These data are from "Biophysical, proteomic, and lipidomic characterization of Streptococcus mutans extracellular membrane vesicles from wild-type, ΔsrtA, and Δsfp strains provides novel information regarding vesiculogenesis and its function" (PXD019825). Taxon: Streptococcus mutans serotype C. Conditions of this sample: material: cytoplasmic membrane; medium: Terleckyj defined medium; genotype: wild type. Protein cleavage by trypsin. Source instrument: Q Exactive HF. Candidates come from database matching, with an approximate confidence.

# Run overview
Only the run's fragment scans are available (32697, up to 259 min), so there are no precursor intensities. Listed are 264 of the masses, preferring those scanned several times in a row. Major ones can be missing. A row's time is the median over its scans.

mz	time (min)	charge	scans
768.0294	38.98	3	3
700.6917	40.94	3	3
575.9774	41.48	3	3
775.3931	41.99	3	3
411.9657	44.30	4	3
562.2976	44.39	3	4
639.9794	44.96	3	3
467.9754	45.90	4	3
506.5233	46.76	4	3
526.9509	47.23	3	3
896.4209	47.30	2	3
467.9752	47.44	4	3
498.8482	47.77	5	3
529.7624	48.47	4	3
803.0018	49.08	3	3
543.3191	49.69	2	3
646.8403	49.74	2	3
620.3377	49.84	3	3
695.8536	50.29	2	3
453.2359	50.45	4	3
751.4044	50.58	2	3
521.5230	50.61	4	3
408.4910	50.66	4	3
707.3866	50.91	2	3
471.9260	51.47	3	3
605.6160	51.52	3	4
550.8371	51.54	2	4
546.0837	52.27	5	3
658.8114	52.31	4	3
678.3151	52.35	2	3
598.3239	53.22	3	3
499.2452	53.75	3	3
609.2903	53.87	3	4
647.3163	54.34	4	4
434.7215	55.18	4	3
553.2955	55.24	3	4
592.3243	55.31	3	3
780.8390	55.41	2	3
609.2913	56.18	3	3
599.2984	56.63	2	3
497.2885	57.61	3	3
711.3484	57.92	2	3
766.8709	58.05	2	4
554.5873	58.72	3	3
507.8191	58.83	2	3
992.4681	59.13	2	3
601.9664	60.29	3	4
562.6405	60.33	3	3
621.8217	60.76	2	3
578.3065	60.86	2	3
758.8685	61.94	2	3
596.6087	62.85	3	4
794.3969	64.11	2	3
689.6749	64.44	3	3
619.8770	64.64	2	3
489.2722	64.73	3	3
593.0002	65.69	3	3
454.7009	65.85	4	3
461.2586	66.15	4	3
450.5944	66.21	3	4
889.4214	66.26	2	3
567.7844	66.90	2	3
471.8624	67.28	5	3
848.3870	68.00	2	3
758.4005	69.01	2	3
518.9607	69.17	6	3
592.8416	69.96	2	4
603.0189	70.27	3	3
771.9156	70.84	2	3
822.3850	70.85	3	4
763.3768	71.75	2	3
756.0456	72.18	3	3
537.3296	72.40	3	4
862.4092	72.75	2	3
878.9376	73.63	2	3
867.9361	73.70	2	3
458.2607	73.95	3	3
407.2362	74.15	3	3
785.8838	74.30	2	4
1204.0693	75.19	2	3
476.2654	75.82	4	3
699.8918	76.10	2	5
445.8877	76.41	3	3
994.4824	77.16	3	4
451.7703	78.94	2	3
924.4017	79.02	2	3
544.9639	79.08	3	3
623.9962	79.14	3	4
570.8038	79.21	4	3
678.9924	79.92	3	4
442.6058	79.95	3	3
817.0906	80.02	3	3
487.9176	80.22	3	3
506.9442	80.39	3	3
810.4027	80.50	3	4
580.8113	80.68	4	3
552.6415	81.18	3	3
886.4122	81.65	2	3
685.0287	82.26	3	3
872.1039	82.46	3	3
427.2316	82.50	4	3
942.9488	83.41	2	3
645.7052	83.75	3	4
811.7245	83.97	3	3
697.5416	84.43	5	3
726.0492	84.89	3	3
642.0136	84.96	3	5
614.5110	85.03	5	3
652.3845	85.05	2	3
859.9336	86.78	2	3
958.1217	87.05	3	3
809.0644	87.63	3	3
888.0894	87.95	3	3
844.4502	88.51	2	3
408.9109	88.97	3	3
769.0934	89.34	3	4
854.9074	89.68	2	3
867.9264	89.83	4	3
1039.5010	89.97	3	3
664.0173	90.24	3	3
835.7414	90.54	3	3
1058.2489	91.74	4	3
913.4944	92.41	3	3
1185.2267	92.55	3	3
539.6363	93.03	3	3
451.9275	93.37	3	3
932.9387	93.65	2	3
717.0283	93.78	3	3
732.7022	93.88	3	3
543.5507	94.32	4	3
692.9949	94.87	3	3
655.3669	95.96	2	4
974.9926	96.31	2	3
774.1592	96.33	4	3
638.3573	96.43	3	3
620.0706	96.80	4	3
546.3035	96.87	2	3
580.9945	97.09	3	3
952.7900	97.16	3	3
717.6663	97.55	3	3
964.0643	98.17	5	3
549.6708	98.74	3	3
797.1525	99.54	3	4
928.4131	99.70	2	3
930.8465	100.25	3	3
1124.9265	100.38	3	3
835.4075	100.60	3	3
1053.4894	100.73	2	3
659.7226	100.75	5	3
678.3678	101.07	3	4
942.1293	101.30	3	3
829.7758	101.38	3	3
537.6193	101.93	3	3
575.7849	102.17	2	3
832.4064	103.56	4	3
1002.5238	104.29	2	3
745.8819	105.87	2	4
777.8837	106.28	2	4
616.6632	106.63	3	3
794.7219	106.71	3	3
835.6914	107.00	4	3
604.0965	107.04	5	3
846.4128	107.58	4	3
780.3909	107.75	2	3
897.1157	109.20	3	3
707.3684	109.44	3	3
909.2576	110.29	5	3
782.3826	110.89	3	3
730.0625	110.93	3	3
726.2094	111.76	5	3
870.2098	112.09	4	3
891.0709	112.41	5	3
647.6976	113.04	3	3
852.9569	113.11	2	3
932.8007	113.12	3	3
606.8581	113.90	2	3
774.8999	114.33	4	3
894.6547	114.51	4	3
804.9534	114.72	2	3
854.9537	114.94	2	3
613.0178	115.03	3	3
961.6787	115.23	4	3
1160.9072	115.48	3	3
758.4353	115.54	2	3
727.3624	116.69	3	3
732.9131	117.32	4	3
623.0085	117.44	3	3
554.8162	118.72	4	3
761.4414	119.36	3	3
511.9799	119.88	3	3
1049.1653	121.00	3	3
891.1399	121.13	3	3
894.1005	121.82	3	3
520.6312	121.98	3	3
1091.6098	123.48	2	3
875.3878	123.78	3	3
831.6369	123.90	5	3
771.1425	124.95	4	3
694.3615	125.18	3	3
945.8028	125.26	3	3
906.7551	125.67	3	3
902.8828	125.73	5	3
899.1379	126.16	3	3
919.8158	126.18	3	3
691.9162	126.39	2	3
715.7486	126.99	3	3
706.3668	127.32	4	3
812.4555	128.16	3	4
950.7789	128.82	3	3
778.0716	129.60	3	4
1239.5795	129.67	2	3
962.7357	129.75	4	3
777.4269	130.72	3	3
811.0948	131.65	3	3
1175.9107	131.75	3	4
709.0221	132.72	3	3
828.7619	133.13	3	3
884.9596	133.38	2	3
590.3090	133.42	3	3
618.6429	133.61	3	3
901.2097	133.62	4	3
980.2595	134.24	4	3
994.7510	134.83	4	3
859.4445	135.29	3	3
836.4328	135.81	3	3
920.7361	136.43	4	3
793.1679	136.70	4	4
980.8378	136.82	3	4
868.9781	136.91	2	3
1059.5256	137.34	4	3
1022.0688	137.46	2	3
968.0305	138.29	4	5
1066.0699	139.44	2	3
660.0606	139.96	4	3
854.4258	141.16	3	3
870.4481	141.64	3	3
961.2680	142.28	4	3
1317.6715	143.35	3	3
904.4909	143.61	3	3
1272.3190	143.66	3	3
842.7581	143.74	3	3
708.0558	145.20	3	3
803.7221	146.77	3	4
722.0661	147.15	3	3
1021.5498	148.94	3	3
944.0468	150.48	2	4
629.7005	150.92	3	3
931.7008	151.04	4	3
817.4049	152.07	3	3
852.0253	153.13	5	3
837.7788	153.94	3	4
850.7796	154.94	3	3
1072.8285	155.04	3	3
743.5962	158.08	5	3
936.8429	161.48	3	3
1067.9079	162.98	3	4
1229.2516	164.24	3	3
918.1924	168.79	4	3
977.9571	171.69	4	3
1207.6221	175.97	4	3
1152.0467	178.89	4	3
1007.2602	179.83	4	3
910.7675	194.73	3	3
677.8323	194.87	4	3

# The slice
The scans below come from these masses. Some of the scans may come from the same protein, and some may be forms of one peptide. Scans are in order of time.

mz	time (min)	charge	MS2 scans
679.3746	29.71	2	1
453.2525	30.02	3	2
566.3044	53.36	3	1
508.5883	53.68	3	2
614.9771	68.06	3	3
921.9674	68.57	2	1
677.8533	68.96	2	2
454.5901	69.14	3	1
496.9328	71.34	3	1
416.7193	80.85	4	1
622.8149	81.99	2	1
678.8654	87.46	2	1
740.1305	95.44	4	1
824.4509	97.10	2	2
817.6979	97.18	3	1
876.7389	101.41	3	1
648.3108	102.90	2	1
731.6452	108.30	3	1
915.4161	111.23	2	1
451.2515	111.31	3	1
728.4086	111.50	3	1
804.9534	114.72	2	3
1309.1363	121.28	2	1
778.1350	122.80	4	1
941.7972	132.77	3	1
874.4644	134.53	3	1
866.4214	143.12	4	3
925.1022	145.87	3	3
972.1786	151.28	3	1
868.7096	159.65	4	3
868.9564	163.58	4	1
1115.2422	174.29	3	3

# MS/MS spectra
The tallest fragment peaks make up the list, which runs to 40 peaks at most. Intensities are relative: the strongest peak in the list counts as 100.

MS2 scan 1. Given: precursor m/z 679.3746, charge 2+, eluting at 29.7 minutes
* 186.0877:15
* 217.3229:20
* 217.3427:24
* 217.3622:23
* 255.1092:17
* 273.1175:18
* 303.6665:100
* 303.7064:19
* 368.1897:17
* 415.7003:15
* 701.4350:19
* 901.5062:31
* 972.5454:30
Fragment matches: {"186.0877": "b3", "255.1092": "b4-H2O", "273.1175": "b4", "368.1897": "b5-H2O", "701.4350": "y7", "901.5062": "y9", "972.5454": "y10"}
First choice: GGASIAAEAGANLKK
Estimated confidence: probable, 90%

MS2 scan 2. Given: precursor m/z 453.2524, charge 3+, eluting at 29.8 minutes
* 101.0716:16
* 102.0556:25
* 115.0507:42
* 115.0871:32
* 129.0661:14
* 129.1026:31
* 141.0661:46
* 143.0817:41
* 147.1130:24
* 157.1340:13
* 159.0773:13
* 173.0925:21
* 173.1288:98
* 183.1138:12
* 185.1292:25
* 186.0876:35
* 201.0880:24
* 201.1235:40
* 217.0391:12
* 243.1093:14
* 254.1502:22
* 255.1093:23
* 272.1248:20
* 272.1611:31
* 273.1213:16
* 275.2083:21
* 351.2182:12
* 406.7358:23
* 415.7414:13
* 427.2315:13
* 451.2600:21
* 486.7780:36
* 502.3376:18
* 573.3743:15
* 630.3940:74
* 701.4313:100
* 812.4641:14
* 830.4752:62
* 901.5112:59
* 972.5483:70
The same neutral mass as scan 1, in a different charge state and at about the same time. The peaks in common include that scan's b3, b4, y7, y9 and y10.
Fragment matches: {"101.0716": "int(GA-CO)", "102.0556": "imm E", "115.0507": "b2", "115.0871": "int(AA-CO)", "129.0661": "int(GA)", "129.1026": "y1-H2O", "141.0661": "int(AS-H2O)", "143.0817": "int(AA)", "147.1130": "y1", "157.1340": "int(IA-CO)", "159.0773": "int(AS)", "173.0925": "int(AE-CO)", "173.1288": "int(SI-CO)", "183.1138": "int(SI-H2O)", "185.1292": "int(IA)", "186.0876": "b3", "201.0880": "int(AE)", "201.1235": "int(SI)", "243.1093": "int(GAN)", "254.1502": "int(ASI-H2O)", "255.1093": "b4-H2O", "272.1248": "int(AAE)", "272.1611": "int(ASI)", "273.1213": "b4", "275.2083": "y2", "351.2182": "y7++", "406.7358": "y8-H2O++", "415.7414": "y8++", "451.2600": "y9++", "486.7780": "y10++", "502.3376": "y4", "573.3743": "y5", "630.3940": "y6", "701.4313": "y7", "812.4641": "y8-H2O", "830.4752": "y8", "901.5112": "y9", "972.5483": "y10"}
First choice: GGASIAAEAGANLKK
Estimated confidence: confident, 99%

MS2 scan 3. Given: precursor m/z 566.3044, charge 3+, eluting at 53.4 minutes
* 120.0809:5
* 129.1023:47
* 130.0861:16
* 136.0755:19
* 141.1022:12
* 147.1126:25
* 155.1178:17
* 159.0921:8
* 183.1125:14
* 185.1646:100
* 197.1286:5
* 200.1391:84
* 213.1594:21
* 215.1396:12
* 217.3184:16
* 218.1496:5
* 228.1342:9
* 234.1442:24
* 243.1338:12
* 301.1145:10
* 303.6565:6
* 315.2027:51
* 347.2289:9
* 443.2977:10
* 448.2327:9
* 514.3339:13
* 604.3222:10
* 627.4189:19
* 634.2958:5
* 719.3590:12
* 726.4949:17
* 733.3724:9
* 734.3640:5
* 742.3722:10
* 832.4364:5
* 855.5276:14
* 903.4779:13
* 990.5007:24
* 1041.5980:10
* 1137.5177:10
Fragment matches: {"129.1023": "y1-H2O", "130.0861": "y1-NH3", "147.1126": "y1", "159.0921": "imm W", "200.1391": "a2", "218.1496": "y2", "228.1342": "b2", "301.1145": "int(QGD)", "315.2027": "y3", "443.2977": "y4", "514.3339": "y5", "627.4189": "y6", "855.5276": "y8"}
First choice: NIQGDQWEVLAKPAK
Estimated confidence: confident, 99%

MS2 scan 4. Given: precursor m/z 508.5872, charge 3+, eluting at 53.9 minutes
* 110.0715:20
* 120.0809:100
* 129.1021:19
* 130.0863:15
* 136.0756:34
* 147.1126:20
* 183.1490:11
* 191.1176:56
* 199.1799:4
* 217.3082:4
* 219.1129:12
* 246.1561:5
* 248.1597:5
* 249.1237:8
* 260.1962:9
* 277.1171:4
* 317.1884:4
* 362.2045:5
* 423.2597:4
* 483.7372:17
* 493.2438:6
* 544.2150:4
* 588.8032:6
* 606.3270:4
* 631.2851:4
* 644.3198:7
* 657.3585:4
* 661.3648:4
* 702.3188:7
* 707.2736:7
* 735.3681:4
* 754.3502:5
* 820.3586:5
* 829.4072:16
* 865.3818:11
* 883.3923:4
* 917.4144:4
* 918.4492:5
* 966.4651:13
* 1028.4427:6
Fragment matches: {"110.0715": "imm H", "120.0809": "imm F", "129.1021": "y1-H2O", "130.0863": "y1-NH3", "136.0756": "imm Y", "147.1126": "y1", "191.1176": "a2", "219.1129": "b2", "249.1237": "int(FE-CO)", "260.1962": "y2", "277.1171": "int(FE)", "423.2597": "y3", "483.7372": "y8++", "588.8032": "y10++", "644.3198": "y11-H2O++", "657.3585": "y5", "829.4072": "y7", "966.4651": "y8"}
First choice: AFEPIHGDAYYIK
Estimated confidence: confident, 99%

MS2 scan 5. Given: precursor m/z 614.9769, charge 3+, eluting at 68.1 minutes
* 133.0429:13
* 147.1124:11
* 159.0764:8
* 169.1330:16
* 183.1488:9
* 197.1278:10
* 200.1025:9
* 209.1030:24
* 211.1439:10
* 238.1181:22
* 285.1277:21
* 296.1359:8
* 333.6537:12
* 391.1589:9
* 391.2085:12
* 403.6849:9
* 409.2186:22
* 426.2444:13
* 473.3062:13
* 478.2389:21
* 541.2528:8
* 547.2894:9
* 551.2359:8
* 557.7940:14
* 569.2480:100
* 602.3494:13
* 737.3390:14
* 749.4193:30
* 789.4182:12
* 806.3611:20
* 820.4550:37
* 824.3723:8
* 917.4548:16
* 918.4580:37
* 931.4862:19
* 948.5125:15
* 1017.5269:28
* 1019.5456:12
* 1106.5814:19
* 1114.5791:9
Fragment matches: {"133.0429": "imm C(cam)", "147.1124": "y1", "159.0764": "int(AS)", "200.1025": "int(AQ)", "209.1030": "b2", "285.1277": "b5++", "296.1359": "b3", "333.6537": "b6++", "391.1589": "int(FEN)", "391.2085": "b4-H2O", "403.6849": "b8-H2O++", "409.2186": "b4", "473.3062": "y4", "541.2528": "a5", "551.2359": "b5-H2O", "569.2480": "b5", "602.3494": "y5", "737.3390": "b7", "749.4193": "y6", "806.3611": "b8-H2O", "820.4550": "y7", "824.3723": "b8", "931.4862": "y8-NH3", "948.5125": "y8", "1019.5456": "y9", "1106.5814": "y10"}
First choice: HASIC(+57.02)PASAQAFENLVK
Estimated confidence: confident, 99%

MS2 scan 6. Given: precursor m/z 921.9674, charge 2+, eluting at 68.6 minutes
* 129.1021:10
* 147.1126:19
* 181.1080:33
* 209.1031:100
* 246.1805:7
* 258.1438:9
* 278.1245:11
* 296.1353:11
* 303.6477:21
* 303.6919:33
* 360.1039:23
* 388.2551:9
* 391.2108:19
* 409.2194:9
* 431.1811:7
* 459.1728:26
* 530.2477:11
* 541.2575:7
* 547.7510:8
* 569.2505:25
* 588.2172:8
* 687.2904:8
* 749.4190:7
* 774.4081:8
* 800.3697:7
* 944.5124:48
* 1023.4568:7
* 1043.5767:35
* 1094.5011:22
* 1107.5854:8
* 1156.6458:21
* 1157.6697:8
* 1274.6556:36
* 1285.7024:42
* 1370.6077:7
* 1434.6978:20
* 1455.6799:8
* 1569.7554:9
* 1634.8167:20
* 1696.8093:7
The same neutral mass as scan 5, in a different charge state. Recurring here: that scan's b2, b3, b4, b5, y1 and y6.
Fragment matches: {"129.1021": "y1-H2O", "147.1126": "y1", "181.1080": "a2", "209.1031": "b2", "246.1805": "y2", "278.1245": "b3-H2O", "296.1353": "b3", "391.2108": "b4-H2O", "409.2194": "b4", "541.2575": "a5", "547.7510": "b11++", "569.2505": "b5", "749.4190": "y6", "1023.4568": "b10", "1094.5011": "b11", "1274.6556": "y12", "1370.6077": "b13", "1434.6978": "y13", "1634.8167": "y15", "1696.8093": "b16"}
First choice: HASIC(+57.02)PASAQAFENLVK
Estimated confidence: probable, 90%

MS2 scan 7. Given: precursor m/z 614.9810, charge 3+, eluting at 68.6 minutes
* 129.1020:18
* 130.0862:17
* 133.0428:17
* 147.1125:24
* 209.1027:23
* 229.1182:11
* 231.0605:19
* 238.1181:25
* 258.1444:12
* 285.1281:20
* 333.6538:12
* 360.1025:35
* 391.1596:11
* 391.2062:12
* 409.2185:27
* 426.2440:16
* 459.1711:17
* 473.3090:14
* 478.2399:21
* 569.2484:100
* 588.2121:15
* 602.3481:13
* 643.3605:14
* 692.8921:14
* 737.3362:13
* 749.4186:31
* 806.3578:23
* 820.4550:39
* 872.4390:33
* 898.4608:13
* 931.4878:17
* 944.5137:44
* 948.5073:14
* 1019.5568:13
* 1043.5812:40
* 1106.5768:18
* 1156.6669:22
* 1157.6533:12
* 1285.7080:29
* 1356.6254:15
The same neutral mass as scan 6, at another charge and at about the same time. Recurring here: scan 6's b2, b4, b5, y1 and y6.
Fragment matches: {"129.1020": "y1-H2O", "130.0862": "y1-NH3", "133.0428": "imm C(cam)", "147.1125": "y1", "209.1027": "b2", "285.1281": "b5++", "333.6538": "b6++", "391.1596": "int(FEN)", "391.2062": "b4-H2O", "409.2185": "b4", "473.3090": "y4", "569.2484": "b5", "602.3481": "y5", "737.3362": "b7", "749.4186": "y6", "806.3578": "b8-H2O", "820.4550": "y7", "931.4878": "y8-NH3", "948.5073": "y8", "1019.5568": "y9", "1106.5768": "y10"}
First choice: HASIC(+57.02)PASAQAFENLVK
Estimated confidence: probable, 90%

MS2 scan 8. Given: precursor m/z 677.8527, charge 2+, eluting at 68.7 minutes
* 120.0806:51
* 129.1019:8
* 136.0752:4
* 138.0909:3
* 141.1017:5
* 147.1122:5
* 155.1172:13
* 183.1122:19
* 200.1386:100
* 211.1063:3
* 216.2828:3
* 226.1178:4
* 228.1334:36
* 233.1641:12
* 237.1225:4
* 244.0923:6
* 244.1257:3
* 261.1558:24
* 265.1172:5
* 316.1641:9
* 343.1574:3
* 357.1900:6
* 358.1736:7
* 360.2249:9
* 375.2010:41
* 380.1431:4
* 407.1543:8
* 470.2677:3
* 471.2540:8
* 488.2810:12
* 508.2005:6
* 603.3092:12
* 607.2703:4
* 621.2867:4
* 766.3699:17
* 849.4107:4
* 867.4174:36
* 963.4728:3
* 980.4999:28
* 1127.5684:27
Fragment matches: {"120.0806": "imm F", "129.1019": "y1-H2O", "136.0752": "imm Y", "147.1122": "y1", "200.1386": "a2", "211.1063": "b2-NH3", "228.1334": "b2", "237.1225": "int(TY-CO)", "244.0923": "int(DQ)", "244.1257": "y2-NH3", "261.1558": "y2", "265.1172": "int(TY)", "343.1574": "int(DQV)", "357.1900": "b3-H2O", "358.1736": "b3-NH3", "360.2249": "y3", "375.2010": "b3", "380.1431": "int(TYD)", "407.1543": "int(YDQ)", "470.2677": "y4-H2O", "471.2540": "b4-NH3", "488.2810": "b4", "508.2005": "int(TYDQ)", "603.3092": "y5", "766.3699": "y6", "849.4107": "b7-H2O", "867.4174": "b7", "963.4728": "y8-NH3", "980.4999": "y8", "1127.5684": "y9"}
First choice: NLFLTYDQVNK
Estimated confidence: confident, 99%

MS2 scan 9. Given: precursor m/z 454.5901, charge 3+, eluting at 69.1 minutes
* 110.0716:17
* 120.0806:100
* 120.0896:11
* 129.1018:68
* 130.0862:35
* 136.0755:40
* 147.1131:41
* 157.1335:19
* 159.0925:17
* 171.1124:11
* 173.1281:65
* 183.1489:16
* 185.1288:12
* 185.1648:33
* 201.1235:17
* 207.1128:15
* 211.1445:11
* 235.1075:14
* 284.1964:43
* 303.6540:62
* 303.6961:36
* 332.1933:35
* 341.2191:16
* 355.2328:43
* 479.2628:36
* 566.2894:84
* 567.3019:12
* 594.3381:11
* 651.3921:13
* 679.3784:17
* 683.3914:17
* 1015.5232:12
Fragment matches: {"120.0806": "imm F", "129.1018": "y1-H2O", "130.0862": "y1-NH3", "147.1131": "y1", "157.1335": "int(AL-CO)", "159.0925": "imm W", "173.1281": "int(IS-CO)", "183.1489": "int(PI-CO)", "185.1288": "int(AL)", "201.1235": "int(IS)", "207.1128": "int(SF-CO)", "211.1445": "int(PI)", "235.1075": "int(SF)", "332.1933": "y3", "479.2628": "y4", "566.2894": "y5", "594.3381": "b5-H2O", "679.3784": "y6", "683.3914": "b6"}
First choice: KWPISALSFGQK
Estimated confidence: probable, 90%

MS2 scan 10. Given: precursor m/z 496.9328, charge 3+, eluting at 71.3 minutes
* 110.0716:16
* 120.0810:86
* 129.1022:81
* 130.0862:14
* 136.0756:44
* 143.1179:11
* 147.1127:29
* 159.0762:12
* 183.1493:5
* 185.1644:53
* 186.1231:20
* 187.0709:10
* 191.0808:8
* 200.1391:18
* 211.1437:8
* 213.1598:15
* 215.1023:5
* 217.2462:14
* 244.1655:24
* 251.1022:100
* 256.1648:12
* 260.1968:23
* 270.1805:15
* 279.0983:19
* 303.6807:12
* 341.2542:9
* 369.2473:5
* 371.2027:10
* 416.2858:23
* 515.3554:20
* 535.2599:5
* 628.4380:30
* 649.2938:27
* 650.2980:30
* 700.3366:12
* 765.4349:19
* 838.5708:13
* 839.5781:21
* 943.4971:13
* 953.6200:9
Fragment matches: {"110.0716": "imm H", "120.0810": "imm F", "129.1022": "y1-H2O", "130.0862": "y1-NH3", "147.1127": "y1", "185.1644": "a2", "213.1598": "b2", "244.1655": "y2", "943.4971": "y8"}
First choice: IVDAFSTNFHLPK
Estimated confidence: probable, 90%
Further peaks fit a co-eluting peptide: DYAGKNPLLVGVLK (3+), giving y2 260.1968, b2 279.0983, y4 416.2858, y5 515.3554, y6 628.4380, b6 649.2938, y8 838.5708

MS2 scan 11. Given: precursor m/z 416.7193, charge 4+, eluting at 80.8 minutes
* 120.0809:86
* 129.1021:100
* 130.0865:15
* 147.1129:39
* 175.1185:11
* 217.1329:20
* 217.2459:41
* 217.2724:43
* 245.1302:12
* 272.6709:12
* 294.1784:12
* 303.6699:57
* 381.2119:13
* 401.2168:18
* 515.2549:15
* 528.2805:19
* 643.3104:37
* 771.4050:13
Fragment matches: {"120.0809": "imm F", "129.1021": "y1-H2O", "130.0865": "y1-NH3", "147.1129": "y1", "217.1329": "int(PF-CO)", "245.1302": "int(PF)", "294.1784": "y2", "381.2119": "y3", "515.2549": "y8-H2O++", "528.2805": "y4", "643.3104": "y5", "771.4050": "y6"}
First choice: MKPFIEFKDFSFK
Estimated confidence: confident, 99%

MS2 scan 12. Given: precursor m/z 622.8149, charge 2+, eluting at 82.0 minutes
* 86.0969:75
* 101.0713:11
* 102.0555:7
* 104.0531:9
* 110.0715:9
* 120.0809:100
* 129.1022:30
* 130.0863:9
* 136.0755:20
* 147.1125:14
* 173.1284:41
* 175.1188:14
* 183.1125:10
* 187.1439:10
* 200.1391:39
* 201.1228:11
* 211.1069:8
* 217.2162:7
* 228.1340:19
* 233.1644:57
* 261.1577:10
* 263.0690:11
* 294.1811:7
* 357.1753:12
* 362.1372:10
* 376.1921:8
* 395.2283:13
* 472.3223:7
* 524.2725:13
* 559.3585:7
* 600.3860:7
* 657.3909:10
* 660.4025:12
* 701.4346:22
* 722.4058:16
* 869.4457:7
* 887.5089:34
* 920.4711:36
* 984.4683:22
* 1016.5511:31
Fragment matches: {"86.0969": "imm L/I", "102.0555": "imm E", "104.0531": "imm M", "120.0809": "imm F", "129.1022": "y1-H2O", "130.0863": "y1-NH3", "147.1125": "y1", "233.1644": "a2", "261.1577": "b2", "263.0690": "int(DM(+15.99))", "294.1811": "y2", "362.1372": "int(DM(+15.99)V)", "376.1921": "b3", "395.2283": "y3", "524.2725": "y4", "722.4058": "y6", "869.4457": "y7", "920.4711": "y8-CH4SO", "984.4683": "y8"}
First choice: FLDM(+15.99)VVETFK
Estimated confidence: confident, 99%

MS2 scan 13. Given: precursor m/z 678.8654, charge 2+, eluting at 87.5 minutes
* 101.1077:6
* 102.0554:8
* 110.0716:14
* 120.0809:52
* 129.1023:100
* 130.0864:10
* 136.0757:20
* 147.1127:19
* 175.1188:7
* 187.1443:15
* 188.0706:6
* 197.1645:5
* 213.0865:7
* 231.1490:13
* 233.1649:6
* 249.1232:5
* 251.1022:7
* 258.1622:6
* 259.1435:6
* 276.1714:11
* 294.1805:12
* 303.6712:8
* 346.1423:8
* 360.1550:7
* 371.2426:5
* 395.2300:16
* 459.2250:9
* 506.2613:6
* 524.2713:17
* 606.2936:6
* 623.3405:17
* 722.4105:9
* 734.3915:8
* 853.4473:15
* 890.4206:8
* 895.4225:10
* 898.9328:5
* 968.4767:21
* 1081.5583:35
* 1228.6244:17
Against scan 12, the neutral mass is about 112.10 Da heavier. Shared peaks include that scan's y1, y2, y3, y4 and y6.
Fragment matches: {"101.1077": "a1", "102.0554": "imm E", "120.0809": "imm F", "129.1023": "y1-H2O", "130.0864": "y1-NH3", "147.1127": "y1", "249.1232": "int(TF)", "258.1622": "b2-H2O", "259.1435": "b2-NH3", "276.1714": "b2", "294.1805": "y2", "346.1423": "int(DMV)", "371.2426": "b3-H2O", "395.2300": "y3", "459.2250": "int(LDMV)", "506.2613": "y4-H2O", "524.2713": "y4", "623.3405": "y5", "722.4105": "y6", "734.3915": "b6", "853.4473": "y7", "968.4767": "y8", "1081.5583": "y9", "1228.6244": "y10"}
First choice: KFLDMVVETFK
Estimated confidence: confident, 99%

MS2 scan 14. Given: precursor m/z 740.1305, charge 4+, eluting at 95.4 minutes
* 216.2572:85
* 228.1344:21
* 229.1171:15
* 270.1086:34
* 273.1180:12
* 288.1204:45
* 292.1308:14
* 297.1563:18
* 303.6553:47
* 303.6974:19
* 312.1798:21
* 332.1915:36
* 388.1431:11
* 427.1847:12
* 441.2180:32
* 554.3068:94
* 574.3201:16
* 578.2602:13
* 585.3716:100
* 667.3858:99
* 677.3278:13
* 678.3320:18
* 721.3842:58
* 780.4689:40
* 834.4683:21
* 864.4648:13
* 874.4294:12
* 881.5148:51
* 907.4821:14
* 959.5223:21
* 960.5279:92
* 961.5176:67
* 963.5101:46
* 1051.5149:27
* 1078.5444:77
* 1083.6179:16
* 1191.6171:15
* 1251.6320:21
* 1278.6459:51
Fragment matches: {"273.1180": "b3", "312.1798": "y2", "388.1431": "b4", "441.2180": "y3", "554.3068": "y4", "667.3858": "y5", "780.4689": "y6", "881.5148": "y7", "1083.6179": "y9"}
First choice: SGQDTIDLIDHLHQTAETTTIIIEHR
Estimated confidence: probable, 90%

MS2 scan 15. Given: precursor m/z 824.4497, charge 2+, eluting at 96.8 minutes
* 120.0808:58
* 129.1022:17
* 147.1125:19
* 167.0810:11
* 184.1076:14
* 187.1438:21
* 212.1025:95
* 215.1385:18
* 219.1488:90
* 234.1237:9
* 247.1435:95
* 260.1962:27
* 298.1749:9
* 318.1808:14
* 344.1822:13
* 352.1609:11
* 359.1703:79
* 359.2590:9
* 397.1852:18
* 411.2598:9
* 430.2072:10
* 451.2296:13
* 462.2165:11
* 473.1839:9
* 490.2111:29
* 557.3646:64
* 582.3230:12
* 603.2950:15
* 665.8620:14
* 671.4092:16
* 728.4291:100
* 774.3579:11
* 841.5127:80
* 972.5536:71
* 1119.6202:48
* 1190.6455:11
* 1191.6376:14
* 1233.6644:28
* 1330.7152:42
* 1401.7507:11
Fragment matches: {"120.0808": "imm F", "129.1022": "y1-H2O", "147.1125": "y1", "184.1076": "int(PN-CO)", "212.1025": "int(PN)", "219.1488": "a2", "247.1435": "b2", "260.1962": "y2", "298.1749": "int(PTV)", "318.1808": "b3", "359.1703": "int(PNF)", "411.2598": "int(PTVL)", "430.2072": "int(FAPN)", "490.2111": "int(PNFM)", "557.3646": "y5", "603.2950": "int(PNFMI)", "665.8620": "y12++", "671.4092": "y6", "728.4291": "y7", "841.5127": "y8", "972.5536": "y9", "1119.6202": "y10", "1233.6644": "y11", "1330.7152": "y12", "1401.7507": "y13"}
First choice: VFAPNFMIGNPTVLK
Estimated confidence: confident, 99%

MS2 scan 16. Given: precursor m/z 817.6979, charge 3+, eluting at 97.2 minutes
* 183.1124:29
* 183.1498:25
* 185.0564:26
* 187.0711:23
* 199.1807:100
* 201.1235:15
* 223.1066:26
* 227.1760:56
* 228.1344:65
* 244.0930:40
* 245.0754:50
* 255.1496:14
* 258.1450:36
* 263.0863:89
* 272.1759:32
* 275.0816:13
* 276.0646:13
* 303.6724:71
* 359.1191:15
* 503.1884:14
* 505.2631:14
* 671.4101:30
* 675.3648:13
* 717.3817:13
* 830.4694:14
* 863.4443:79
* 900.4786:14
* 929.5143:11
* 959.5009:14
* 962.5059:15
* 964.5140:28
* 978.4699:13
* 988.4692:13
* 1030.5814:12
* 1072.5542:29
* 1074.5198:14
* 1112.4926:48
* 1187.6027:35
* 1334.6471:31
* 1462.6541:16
Fragment matches: {"228.1344": "b2", "244.0930": "int(GGE)", "245.0754": "y2-H2O", "263.0863": "y2", "359.1191": "int(GGED)", "503.1884": "b4", "1112.4926": "y19++"}
First choice: LNC(+57.02)DPIALTHYYIDQQGGEDE
Estimated confidence: possible, 60%

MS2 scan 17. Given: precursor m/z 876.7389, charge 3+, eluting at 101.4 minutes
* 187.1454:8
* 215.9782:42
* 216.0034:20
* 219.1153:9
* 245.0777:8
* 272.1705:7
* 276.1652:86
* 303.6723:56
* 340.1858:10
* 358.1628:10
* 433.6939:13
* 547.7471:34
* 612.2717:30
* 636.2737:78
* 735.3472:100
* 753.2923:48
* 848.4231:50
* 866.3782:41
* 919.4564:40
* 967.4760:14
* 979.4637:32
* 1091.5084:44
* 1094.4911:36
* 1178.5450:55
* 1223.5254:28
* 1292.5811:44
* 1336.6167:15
Fragment matches: {"245.0777": "int(DE)", "276.1652": "y2", "358.1628": "int(IDE)", "433.6939": "b7++", "547.7471": "b9++", "612.2717": "b10++", "636.2737": "y5", "735.3472": "y6", "753.2923": "b6", "848.4231": "y7", "866.3782": "b7", "919.4564": "y8", "979.4637": "b8", "1091.5084": "y10", "1094.4911": "b9", "1178.5450": "y11", "1223.5254": "b10", "1292.5811": "y12", "1336.6167": "b11"}
First choice: DTHFDHIIDELNSGDALVMNDTR
Estimated confidence: confident, 99%

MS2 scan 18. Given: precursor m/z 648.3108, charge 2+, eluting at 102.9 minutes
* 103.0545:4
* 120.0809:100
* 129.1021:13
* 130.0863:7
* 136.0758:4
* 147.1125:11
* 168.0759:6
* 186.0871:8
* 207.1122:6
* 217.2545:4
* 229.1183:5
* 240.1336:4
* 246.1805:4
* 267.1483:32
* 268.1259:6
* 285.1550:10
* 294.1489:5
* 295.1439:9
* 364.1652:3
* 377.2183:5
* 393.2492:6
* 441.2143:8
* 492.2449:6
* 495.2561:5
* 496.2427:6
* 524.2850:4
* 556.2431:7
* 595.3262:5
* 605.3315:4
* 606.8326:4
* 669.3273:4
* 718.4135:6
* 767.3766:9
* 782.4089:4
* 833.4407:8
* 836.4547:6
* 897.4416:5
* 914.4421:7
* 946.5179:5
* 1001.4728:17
Fragment matches: {"120.0809": "imm F", "129.1021": "y1-H2O", "130.0863": "y1-NH3", "147.1125": "y1", "246.1805": "y2", "267.1483": "a2", "295.1439": "b2", "364.1652": "b3-H2O", "393.2492": "y3", "524.2850": "y4", "595.3262": "y5", "767.3766": "y7", "914.4421": "y8", "1001.4728": "y9"}
First choice: FFSFGDAMFVK
Estimated confidence: confident, 99%
Further peaks fit a co-eluting peptide: QGVLDLIDFM(+15.99)K (2+), giving b2 186.0871, b3 285.1550, y2 294.1489, y3 441.2143, y4 556.2431, y5 669.3273, y6 782.4089, y7 897.4416

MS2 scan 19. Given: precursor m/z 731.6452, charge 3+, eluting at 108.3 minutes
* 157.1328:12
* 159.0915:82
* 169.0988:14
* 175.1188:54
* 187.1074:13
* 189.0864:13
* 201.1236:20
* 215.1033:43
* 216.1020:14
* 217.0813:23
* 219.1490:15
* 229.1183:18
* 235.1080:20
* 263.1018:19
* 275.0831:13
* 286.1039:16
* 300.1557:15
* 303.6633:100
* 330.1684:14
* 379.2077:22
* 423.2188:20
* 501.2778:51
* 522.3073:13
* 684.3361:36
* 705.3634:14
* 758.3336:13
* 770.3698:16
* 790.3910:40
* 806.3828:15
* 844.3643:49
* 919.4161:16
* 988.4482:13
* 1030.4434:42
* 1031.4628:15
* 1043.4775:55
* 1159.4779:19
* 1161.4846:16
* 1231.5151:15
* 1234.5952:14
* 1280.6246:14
Fragment matches: {"159.0915": "imm W", "187.1074": "a2", "215.1033": "b2", "300.1557": "int(DLA)", "423.2188": "y3", "684.3361": "y5", "844.3643": "y6", "1030.4434": "y7", "1159.4779": "y8"}
First choice: VDLADSTC(+57.02)TAEWC(+57.02)NFFEK
Estimated confidence: probable, 90%

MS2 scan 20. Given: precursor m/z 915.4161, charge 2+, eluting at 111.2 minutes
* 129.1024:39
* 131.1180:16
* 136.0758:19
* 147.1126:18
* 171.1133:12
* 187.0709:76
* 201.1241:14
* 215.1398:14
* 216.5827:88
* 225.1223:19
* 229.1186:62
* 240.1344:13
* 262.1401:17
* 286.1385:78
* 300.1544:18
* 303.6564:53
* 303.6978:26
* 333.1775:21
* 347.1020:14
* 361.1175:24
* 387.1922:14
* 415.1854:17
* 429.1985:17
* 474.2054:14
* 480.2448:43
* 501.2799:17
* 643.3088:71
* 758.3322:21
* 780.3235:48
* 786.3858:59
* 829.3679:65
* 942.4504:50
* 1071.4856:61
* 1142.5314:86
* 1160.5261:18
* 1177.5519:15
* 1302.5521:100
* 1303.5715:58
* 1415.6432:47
Fragment matches: {"129.1024": "y1-H2O", "136.0758": "imm Y", "147.1126": "y1", "187.0709": "b2", "201.1241": "int(EV-CO)", "229.1186": "int(EV)", "262.1401": "y2", "286.1385": "b3", "300.1544": "int(IAD)", "333.1775": "y3", "361.1175": "int(C(+57.02)AE)", "415.1854": "b4", "429.1985": "int(EIAD)", "480.2448": "y4", "643.3088": "y5", "758.3322": "y6", "829.3679": "y7", "942.4504": "y8", "1071.4856": "y9", "1142.5314": "y10", "1302.5521": "y11", "1415.6432": "y12"}
First choice: GEVELC(+57.02)AEIADYFADK
Estimated confidence: confident, 99%

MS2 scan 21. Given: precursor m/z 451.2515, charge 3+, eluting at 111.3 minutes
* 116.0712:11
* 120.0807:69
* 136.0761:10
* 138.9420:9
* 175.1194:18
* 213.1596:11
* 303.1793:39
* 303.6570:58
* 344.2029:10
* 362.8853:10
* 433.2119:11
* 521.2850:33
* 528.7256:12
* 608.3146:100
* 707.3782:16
Fragment matches: {"120.0807": "imm F", "175.1194": "y1", "213.1596": "int(LV)", "303.1793": "y3", "344.2029": "int(LVM)", "433.2119": "y4-NH3", "521.2850": "y5", "608.3146": "y6", "707.3782": "y7"}
First choice: STLVMLVSAFAGR
Estimated confidence: probable, 90%

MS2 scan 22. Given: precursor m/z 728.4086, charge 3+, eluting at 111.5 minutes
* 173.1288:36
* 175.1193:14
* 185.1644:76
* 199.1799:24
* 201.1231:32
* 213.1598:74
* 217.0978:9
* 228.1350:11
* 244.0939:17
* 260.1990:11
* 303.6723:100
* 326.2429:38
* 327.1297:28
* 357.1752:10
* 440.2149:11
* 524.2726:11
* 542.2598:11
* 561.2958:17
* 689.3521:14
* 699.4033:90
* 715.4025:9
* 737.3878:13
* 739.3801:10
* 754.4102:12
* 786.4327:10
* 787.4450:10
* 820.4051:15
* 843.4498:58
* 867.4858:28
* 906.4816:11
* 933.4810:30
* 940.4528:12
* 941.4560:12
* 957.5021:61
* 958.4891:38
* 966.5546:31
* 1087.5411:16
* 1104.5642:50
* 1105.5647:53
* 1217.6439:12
Fragment matches: {"185.1644": "a2", "213.1598": "b2", "228.1350": "int(IN)", "244.0939": "int(NE)", "260.1990": "y2", "326.2429": "b3", "327.1297": "int(PND)", "357.1752": "int(INE)", "440.2149": "int(PNDL)", "699.4033": "y6", "786.4327": "y7", "843.4498": "y8", "867.4858": "b8", "957.5021": "y9", "966.5546": "b9", "1087.5411": "y10-NH3", "1104.5642": "y10", "1105.5647": "y10 M+1", "1217.6439": "y11"}
First choice: VILINEGQVLFNGSPNDLLK
Estimated confidence: confident, 99%

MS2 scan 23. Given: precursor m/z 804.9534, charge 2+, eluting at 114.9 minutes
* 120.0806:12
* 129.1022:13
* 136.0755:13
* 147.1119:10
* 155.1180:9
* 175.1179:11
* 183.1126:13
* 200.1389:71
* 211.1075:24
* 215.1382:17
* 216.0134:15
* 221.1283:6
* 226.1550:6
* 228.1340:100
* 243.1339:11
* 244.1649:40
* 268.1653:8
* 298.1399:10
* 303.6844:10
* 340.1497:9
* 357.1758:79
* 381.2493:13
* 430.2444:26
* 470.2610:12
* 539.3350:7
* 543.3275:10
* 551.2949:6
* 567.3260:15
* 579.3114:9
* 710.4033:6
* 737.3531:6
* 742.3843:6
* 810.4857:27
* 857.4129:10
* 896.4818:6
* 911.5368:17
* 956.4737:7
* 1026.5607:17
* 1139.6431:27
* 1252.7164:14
Fragment matches: {"129.1022": "y1-H2O", "147.1119": "y1", "200.1389": "a2", "211.1075": "b2-NH3", "215.1382": "int(LE-CO)", "226.1550": "y2-H2O", "228.1340": "b2", "243.1339": "int(LE)", "244.1649": "y2", "268.1653": "int(PGI)", "340.1497": "b3-NH3", "357.1758": "b3", "381.2493": "int(PGIL)", "430.2444": "y3", "470.2610": "b4", "543.3275": "y4", "567.3260": "int(PGILW)", "810.4857": "y7", "911.5368": "y8", "1026.5607": "y9", "1139.6431": "y10", "1252.7164": "y11"}
First choice: NLEILDTPGILWPK
Estimated confidence: confident, 99%

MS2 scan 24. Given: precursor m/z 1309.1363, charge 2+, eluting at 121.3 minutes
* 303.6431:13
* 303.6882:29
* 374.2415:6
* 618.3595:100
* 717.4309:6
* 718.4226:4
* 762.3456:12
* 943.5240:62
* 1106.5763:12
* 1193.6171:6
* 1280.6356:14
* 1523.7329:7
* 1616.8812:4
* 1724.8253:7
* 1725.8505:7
Fragment matches: {"374.2415": "y4", "618.3595": "y6", "717.4309": "y7", "762.3456": "b7-H2O", "943.5240": "y9", "1106.5763": "y10", "1193.6171": "y11", "1280.6356": "y12", "1523.7329": "y14", "1724.8253": "y16"}
First choice: IETGMTFINSGWSSYPEVPFGGIK
Estimated confidence: probable, 90%

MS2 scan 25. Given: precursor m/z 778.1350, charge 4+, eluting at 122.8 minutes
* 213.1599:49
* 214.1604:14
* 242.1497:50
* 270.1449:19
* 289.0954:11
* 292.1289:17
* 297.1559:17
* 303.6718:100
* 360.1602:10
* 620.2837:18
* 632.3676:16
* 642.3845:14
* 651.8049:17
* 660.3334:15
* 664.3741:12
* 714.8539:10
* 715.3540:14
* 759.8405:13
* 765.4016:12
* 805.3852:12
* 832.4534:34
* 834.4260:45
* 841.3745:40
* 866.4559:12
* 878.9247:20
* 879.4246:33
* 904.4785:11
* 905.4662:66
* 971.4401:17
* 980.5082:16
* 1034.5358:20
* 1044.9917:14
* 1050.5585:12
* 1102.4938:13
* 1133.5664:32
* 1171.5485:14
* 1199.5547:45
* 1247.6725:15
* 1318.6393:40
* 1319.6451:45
Fragment matches: {"292.1289": "int(YAG)", "620.2837": "b5", "632.3676": "y5", "714.8539": "y13-H2O++", "715.3540": "b6-H2O", "805.3852": "y14++", "834.4260": "y7", "878.9247": "y15++", "879.4246": "y23+++", "905.4662": "y8", "1133.5664": "y10", "1318.6393": "y12", "1319.6451": "y12 M+1"}
First choice: ALC(+57.02)QFISYAGQIFYQGQDIASDSIKER isolated at M+1
Estimated confidence: probable, 90%

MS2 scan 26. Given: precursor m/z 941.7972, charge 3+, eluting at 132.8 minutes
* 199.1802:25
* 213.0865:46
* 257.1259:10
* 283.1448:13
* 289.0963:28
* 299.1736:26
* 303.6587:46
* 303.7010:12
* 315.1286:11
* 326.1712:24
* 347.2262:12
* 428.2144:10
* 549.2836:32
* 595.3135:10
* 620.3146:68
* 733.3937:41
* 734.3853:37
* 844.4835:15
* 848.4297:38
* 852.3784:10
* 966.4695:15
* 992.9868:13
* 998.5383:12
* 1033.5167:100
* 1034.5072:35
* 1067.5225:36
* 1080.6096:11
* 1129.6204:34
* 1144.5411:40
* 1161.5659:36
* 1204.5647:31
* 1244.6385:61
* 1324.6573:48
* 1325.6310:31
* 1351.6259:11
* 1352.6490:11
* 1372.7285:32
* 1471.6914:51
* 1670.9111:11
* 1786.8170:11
Fragment matches: {"347.2262": "y3", "549.2836": "y5", "620.3146": "y6", "733.3937": "y7", "848.4297": "y8", "1033.5167": "y10", "1144.5411": "y11-NH3", "1161.5659": "y11", "1324.6573": "a12", "1352.6490": "b12", "1471.6914": "y13"}
First choice: ALC(+57.02)QFISYAGQIFYQGQDIASDSIK
Estimated confidence: probable, 90%

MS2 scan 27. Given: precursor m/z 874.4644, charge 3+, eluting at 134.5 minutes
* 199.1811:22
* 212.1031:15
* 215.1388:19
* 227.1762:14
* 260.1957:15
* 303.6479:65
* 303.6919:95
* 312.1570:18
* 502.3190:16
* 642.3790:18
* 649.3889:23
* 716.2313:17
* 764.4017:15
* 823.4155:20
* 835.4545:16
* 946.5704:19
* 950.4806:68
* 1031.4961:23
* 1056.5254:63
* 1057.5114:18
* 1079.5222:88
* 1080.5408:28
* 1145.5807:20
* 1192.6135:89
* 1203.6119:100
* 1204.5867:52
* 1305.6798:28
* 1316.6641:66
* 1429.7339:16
Fragment matches: {"199.1811": "int(LI-CO)", "227.1762": "int(LI)", "260.1957": "y2", "502.3190": "y4", "642.3790": "b6", "649.3889": "y5", "835.4545": "y7", "950.4806": "y8", "1056.5254": "b11", "1079.5222": "y9", "1192.6135": "y10", "1203.6119": "b12", "1305.6798": "y11", "1316.6641": "b13"}
First choice: KSALELGGNDAFLILEDADFELLK
Estimated confidence: probable, 90%

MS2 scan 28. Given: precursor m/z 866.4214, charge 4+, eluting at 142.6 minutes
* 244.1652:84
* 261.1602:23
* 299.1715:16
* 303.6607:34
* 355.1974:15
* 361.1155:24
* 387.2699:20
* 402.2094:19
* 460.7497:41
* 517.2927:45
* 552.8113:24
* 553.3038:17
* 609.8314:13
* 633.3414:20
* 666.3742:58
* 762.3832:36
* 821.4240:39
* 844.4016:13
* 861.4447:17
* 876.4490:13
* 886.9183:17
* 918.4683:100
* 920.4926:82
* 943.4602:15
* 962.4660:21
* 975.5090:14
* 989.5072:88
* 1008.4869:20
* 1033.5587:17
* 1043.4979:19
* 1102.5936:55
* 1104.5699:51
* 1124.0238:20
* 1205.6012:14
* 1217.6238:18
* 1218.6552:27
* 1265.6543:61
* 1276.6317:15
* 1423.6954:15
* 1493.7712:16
Fragment matches: {"244.1652": "y2", "261.1602": "b2", "355.1974": "y3-H2O", "361.1155": "int(C(+57.02)AE)", "876.4490": "b8", "886.9183": "y15++", "943.4602": "y16++", "962.4660": "y8", "975.5090": "b9", "1043.4979": "y18++", "1104.5699": "b10", "1205.6012": "y10", "1217.6238": "b11", "1276.6317": "y11", "1423.6954": "y12"}
First choice: LFTEAKGEVELC(+57.02)AEIADYFADKAEEFLEPK
Estimated confidence: probable, 90%

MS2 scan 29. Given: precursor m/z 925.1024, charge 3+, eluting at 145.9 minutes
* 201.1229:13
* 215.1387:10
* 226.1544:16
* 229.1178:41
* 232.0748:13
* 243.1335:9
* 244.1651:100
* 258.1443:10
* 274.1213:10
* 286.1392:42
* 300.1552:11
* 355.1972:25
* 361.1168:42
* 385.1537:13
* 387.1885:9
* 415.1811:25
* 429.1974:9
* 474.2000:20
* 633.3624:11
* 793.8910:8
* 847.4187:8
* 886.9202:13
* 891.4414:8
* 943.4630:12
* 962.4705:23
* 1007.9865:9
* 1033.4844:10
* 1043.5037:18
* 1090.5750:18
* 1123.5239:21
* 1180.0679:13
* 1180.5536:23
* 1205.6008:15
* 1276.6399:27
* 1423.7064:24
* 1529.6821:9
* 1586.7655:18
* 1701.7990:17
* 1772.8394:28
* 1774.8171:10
Relative to scan 28, this peptide measures about 689.37 Da lighter. Shared peaks include that scan's y2, y10, y11, y12, y15++, y16++ and y18++. Moved by the same mass: that scan's b9 to 286.1392 (b3 here).
Fragment matches: {"201.1229": "int(EV-CO)", "215.1387": "int(EL-CO)", "226.1544": "y2-H2O", "229.1178": "int(EV)", "232.0748": "int(C(+57.02)A)", "243.1335": "int(EL)", "244.1651": "y2", "258.1443": "a3", "274.1213": "int(LC(+57.02))", "286.1392": "b3", "300.1552": "int(IAD)", "355.1972": "y3-H2O", "361.1168": "int(C(+57.02)AE)", "387.1885": "a4", "415.1811": "b4", "429.1974": "int(EIAD)", "474.2000": "int(ELC(+57.02)A)", "633.3624": "y5", "793.8910": "y13++", "886.9202": "y15++", "891.4414": "y7", "943.4630": "y16++", "1007.9865": "y17++", "1043.5037": "y18++", "1090.5750": "y9", "1123.5239": "y19++", "1180.0679": "y20++", "1205.6008": "y10", "1276.6399": "y11", "1423.7064": "y12", "1586.7655": "y13", "1701.7990": "y14", "1772.8394": "y15"}
First choice: GEVELC(+57.02)AEIADYFADKAEEFLEPK
Estimated confidence: confident, 99%

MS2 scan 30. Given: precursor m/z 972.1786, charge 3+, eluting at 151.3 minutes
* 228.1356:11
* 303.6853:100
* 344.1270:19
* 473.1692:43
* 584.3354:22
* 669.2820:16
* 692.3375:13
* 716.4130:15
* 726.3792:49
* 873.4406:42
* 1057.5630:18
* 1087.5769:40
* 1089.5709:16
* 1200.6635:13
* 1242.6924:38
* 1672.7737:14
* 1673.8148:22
Fragment matches: {"344.1270": "int(PMD)", "473.1692": "int(PMDE)", "726.3792": "y6", "873.4406": "y7", "1087.5769": "y9", "1200.6635": "y10"}
First choice: LAMTGAIKDNLLPMDEITIFGLDFFK isolated at M+1
Estimated confidence: possible, 50%
Other candidates: LAMTGAIKDN(+0.98)LLPMDEITIFGLDFFK, unlikely, 10%
Either deamidation, or the instrument picked a heavier isotope.

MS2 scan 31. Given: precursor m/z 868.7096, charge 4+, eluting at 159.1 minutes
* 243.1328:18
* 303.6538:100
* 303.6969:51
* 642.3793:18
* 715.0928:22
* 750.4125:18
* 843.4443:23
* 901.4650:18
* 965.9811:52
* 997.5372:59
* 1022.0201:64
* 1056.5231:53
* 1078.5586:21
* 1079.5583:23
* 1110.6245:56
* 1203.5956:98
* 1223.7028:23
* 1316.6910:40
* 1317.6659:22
Compared with scan 27, this peptide measures about 850.44 Da heavier. Recurring here: scan 27's b6, b11 and b12. Moved by the same mass: that scan's y2 to 1110.6245 (y9 here).
Fragment matches: {"243.1328": "int(LE)", "642.3793": "b6", "750.4125": "y12++", "843.4443": "y14++", "997.5372": "y8", "1022.0201": "y17++", "1056.5231": "b11", "1078.5586": "y18++", "1110.6245": "y9", "1203.5956": "b12", "1223.7028": "y10"}
First choice: KSALELGGNDAFLILEDADFELLKDTIFFAR
Estimated confidence: probable, 90%

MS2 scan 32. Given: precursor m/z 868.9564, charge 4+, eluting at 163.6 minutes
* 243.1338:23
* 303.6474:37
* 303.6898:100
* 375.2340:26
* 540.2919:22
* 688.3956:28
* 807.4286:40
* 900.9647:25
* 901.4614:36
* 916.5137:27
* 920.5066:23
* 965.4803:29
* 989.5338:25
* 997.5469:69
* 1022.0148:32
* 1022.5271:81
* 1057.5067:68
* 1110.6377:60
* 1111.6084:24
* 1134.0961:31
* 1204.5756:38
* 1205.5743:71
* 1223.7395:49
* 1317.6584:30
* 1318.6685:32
Relative to scan 31, the neutral mass is about 0.99 Da heavier. Shared peaks include that scan's y8, y9 and y17++. Shifted by that mass: that scan's b11 to 1057.5067, b12 to 1204.5756.
Fragment matches: {"540.2919": "y4", "900.9647": "y15++", "901.4614": "y15++ M+1", "965.4803": "y16++", "997.5469": "y8", "1022.0148": "y17++", "1057.5067": "b11", "1110.6377": "y9", "1204.5756": "b12", "1317.6584": "b13", "1318.6685": "b13 M+1"}
First choice: KSALELGGN(+0.98)DAFLILEDADFELLKDTIFFAR
Estimated confidence: likely, 75%

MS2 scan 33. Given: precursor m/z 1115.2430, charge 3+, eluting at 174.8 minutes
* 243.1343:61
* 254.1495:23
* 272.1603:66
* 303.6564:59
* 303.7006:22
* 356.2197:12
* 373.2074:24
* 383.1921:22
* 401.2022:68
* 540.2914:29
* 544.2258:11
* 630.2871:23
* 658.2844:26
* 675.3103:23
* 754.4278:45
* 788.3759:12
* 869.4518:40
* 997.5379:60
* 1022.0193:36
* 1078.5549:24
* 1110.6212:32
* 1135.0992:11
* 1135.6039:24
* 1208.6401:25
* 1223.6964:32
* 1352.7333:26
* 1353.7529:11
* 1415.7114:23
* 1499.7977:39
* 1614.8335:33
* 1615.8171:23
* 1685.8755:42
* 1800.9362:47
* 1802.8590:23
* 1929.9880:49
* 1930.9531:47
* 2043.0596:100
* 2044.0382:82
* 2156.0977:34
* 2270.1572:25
Against scan 31, the neutral mass is about 128.10 Da lighter. Recurring here: that scan's y8, y9, y10, y17++ and y18++.
Fragment matches: {"243.1343": "int(LE)", "254.1495": "b3-H2O", "272.1603": "b3", "373.2074": "a4", "383.1921": "b4-H2O", "401.2022": "b4", "540.2914": "y4", "754.4278": "y6", "869.4518": "y7", "997.5379": "y8", "1022.0193": "y17++", "1078.5549": "y18++", "1110.6212": "y9", "1135.0992": "y19++", "1135.6039": "y19++ M+1", "1208.6401": "y20++", "1223.6964": "y10", "1352.7333": "y11", "1415.7114": "y25++", "1499.7977": "y12", "1614.8335": "y13", "1685.8755": "y14", "1800.9362": "y15", "1929.9880": "y16", "2043.0596": "y17", "2156.0977": "y18"}
First choice: SALELGGNDAFLILEDADFELLKDTIFFAR
Estimated confidence: confident, 99%

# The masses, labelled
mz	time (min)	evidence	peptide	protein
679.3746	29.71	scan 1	GGASIAAEAGANLKK	NAD-dependent succinate-semialdehyde dehydrogenase (A0AAX1K196)
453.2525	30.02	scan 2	GGASIAAEAGANLKK	NAD-dependent succinate-semialdehyde dehydrogenase (A0AAX1K196)
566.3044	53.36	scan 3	NIQGDQWEVLAKPAK	queA
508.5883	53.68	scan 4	AFEPIHGDAYYIK	NAD-dependent succinate-semialdehyde dehydrogenase (A0AAX1K196)
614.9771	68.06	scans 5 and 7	HASIC(+57.02)PASAQAFENLVK	NAD-dependent succinate-semialdehyde dehydrogenase (A0AAX1K196)
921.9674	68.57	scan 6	HASIC(+57.02)PASAQAFENLVK	NAD-dependent succinate-semialdehyde dehydrogenase (A0AAX1K196)
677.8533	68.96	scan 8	NLFLTYDQVNK	NAD-dependent succinate-semialdehyde dehydrogenase (A0AAX1K196)
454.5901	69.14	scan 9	KWPISALSFGQK	sdcBA
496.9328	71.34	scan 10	IVDAFSTNFHLPK	queA
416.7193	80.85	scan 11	MKPFIEFKDFSFK	sdcBA
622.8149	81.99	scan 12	FLDM(+15.99)VVETFK	NAD-dependent succinate-semialdehyde dehydrogenase (A0AAX1K196)
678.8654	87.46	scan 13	KFLDMVVETFK	NAD-dependent succinate-semialdehyde dehydrogenase (A0AAX1K196)
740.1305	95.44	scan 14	SGQDTIDLIDHLHQTAETTTIIIEHR	sdcBA
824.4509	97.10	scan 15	VFAPNFMIGNPTVLK	NAD-dependent succinate-semialdehyde dehydrogenase (A0AAX1K196)
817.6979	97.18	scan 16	LNC(+57.02)DPIALTHYYIDQQGGEDE (uncertain)	sdcBA, if the peptide is right
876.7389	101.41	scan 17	DTHFDHIIDELNSGDALVMNDTR	queA
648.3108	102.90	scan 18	FFSFGDAMFVK	queA
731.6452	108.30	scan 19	VDLADSTC(+57.02)TAEWC(+57.02)NFFEK	Ribosome biogenesis GTPase A (Q8DUE2)
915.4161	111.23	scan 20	GEVELC(+57.02)AEIADYFADK	NAD-dependent succinate-semialdehyde dehydrogenase (A0AAX1K196)
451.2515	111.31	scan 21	STLVMLVSAFAGR	queA
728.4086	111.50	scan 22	VILINEGQVLFNGSPNDLLK	sdcBA
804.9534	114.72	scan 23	NLEILDTPGILWPK	Ribosome biogenesis GTPase A (Q8DUE2)
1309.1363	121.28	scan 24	IETGMTFINSGWSSYPEVPFGGIK	NAD-dependent succinate-semialdehyde dehydrogenase (A0AAX1K196)
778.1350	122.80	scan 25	ALC(+57.02)QFISYAGQIFYQGQDIASDSIKER isolated at M+1	sdcBA
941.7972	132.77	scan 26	ALC(+57.02)QFISYAGQIFYQGQDIASDSIK	sdcBA
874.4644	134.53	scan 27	KSALELGGNDAFLILEDADFELLK	NAD-dependent succinate-semialdehyde dehydrogenase (A0AAX1K196)
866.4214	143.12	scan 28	LFTEAKGEVELC(+57.02)AEIADYFADKAEEFLEPK	NAD-dependent succinate-semialdehyde dehydrogenase (A0AAX1K196)
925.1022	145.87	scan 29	GEVELC(+57.02)AEIADYFADKAEEFLEPK	NAD-dependent succinate-semialdehyde dehydrogenase (A0AAX1K196)
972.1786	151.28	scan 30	LAMTGAIKDNLLPMDEITIFGLDFFK isolated at M+1 (only a guess)	Ribosome biogenesis GTPase A (Q8DUE2), if the peptide is right
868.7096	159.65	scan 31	KSALELGGNDAFLILEDADFELLKDTIFFAR	NAD-dependent succinate-semialdehyde dehydrogenase (A0AAX1K196)
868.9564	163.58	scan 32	KSALELGGN(+0.98)DAFLILEDADFELLKDTIFFAR (uncertain)	NAD-dependent succinate-semialdehyde dehydrogenase (A0AAX1K196), if the peptide is right
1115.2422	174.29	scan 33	SALELGGNDAFLILEDADFELLKDTIFFAR	NAD-dependent succinate-semialdehyde dehydrogenase (A0AAX1K196)

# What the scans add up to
- Scans 1, 2, 4, 5, 6, 7, 8, 12, 13, 15, 20, 24, 27, 28, 29, 31 and 33: 14 peptides of NAD-dependent succinate-semialdehyde dehydrogenase (IGS65_007430, A0AAX1K196). These scans cover residues 77-119, 141-172, 183-193, 211-255, 279-289 and 408-431 of its 458 residues. Scan 32 may belong here too.
- Scans 3, 10, 17, 18 and 21: 5 peptides of S-adenosylmethionine:tRNA ribosyltransferase-isomerase (queA, Q8DV72). These scans cover residues 40-62, 86-100, 290-315 and 332-342 of its 342 residues.
- Scans 9, 11, 14, 22, 25 and 26: 6 peptides of Putative ABC transporter ATP-binding protein SMU_1934c (sdcBA, Q93D97). These scans cover residues 1-13, 179-204, 216-235, 340-366 and 422-433 of its 558 residues. Scan 16 may belong here too.
- Scans 19 and 23: 2 peptides of Ribosome biogenesis GTPase A (SMU_993, Q8DUE2). These scans cover residues 61-78 and 167-180 of its 283 residues. Scan 30 may belong here too.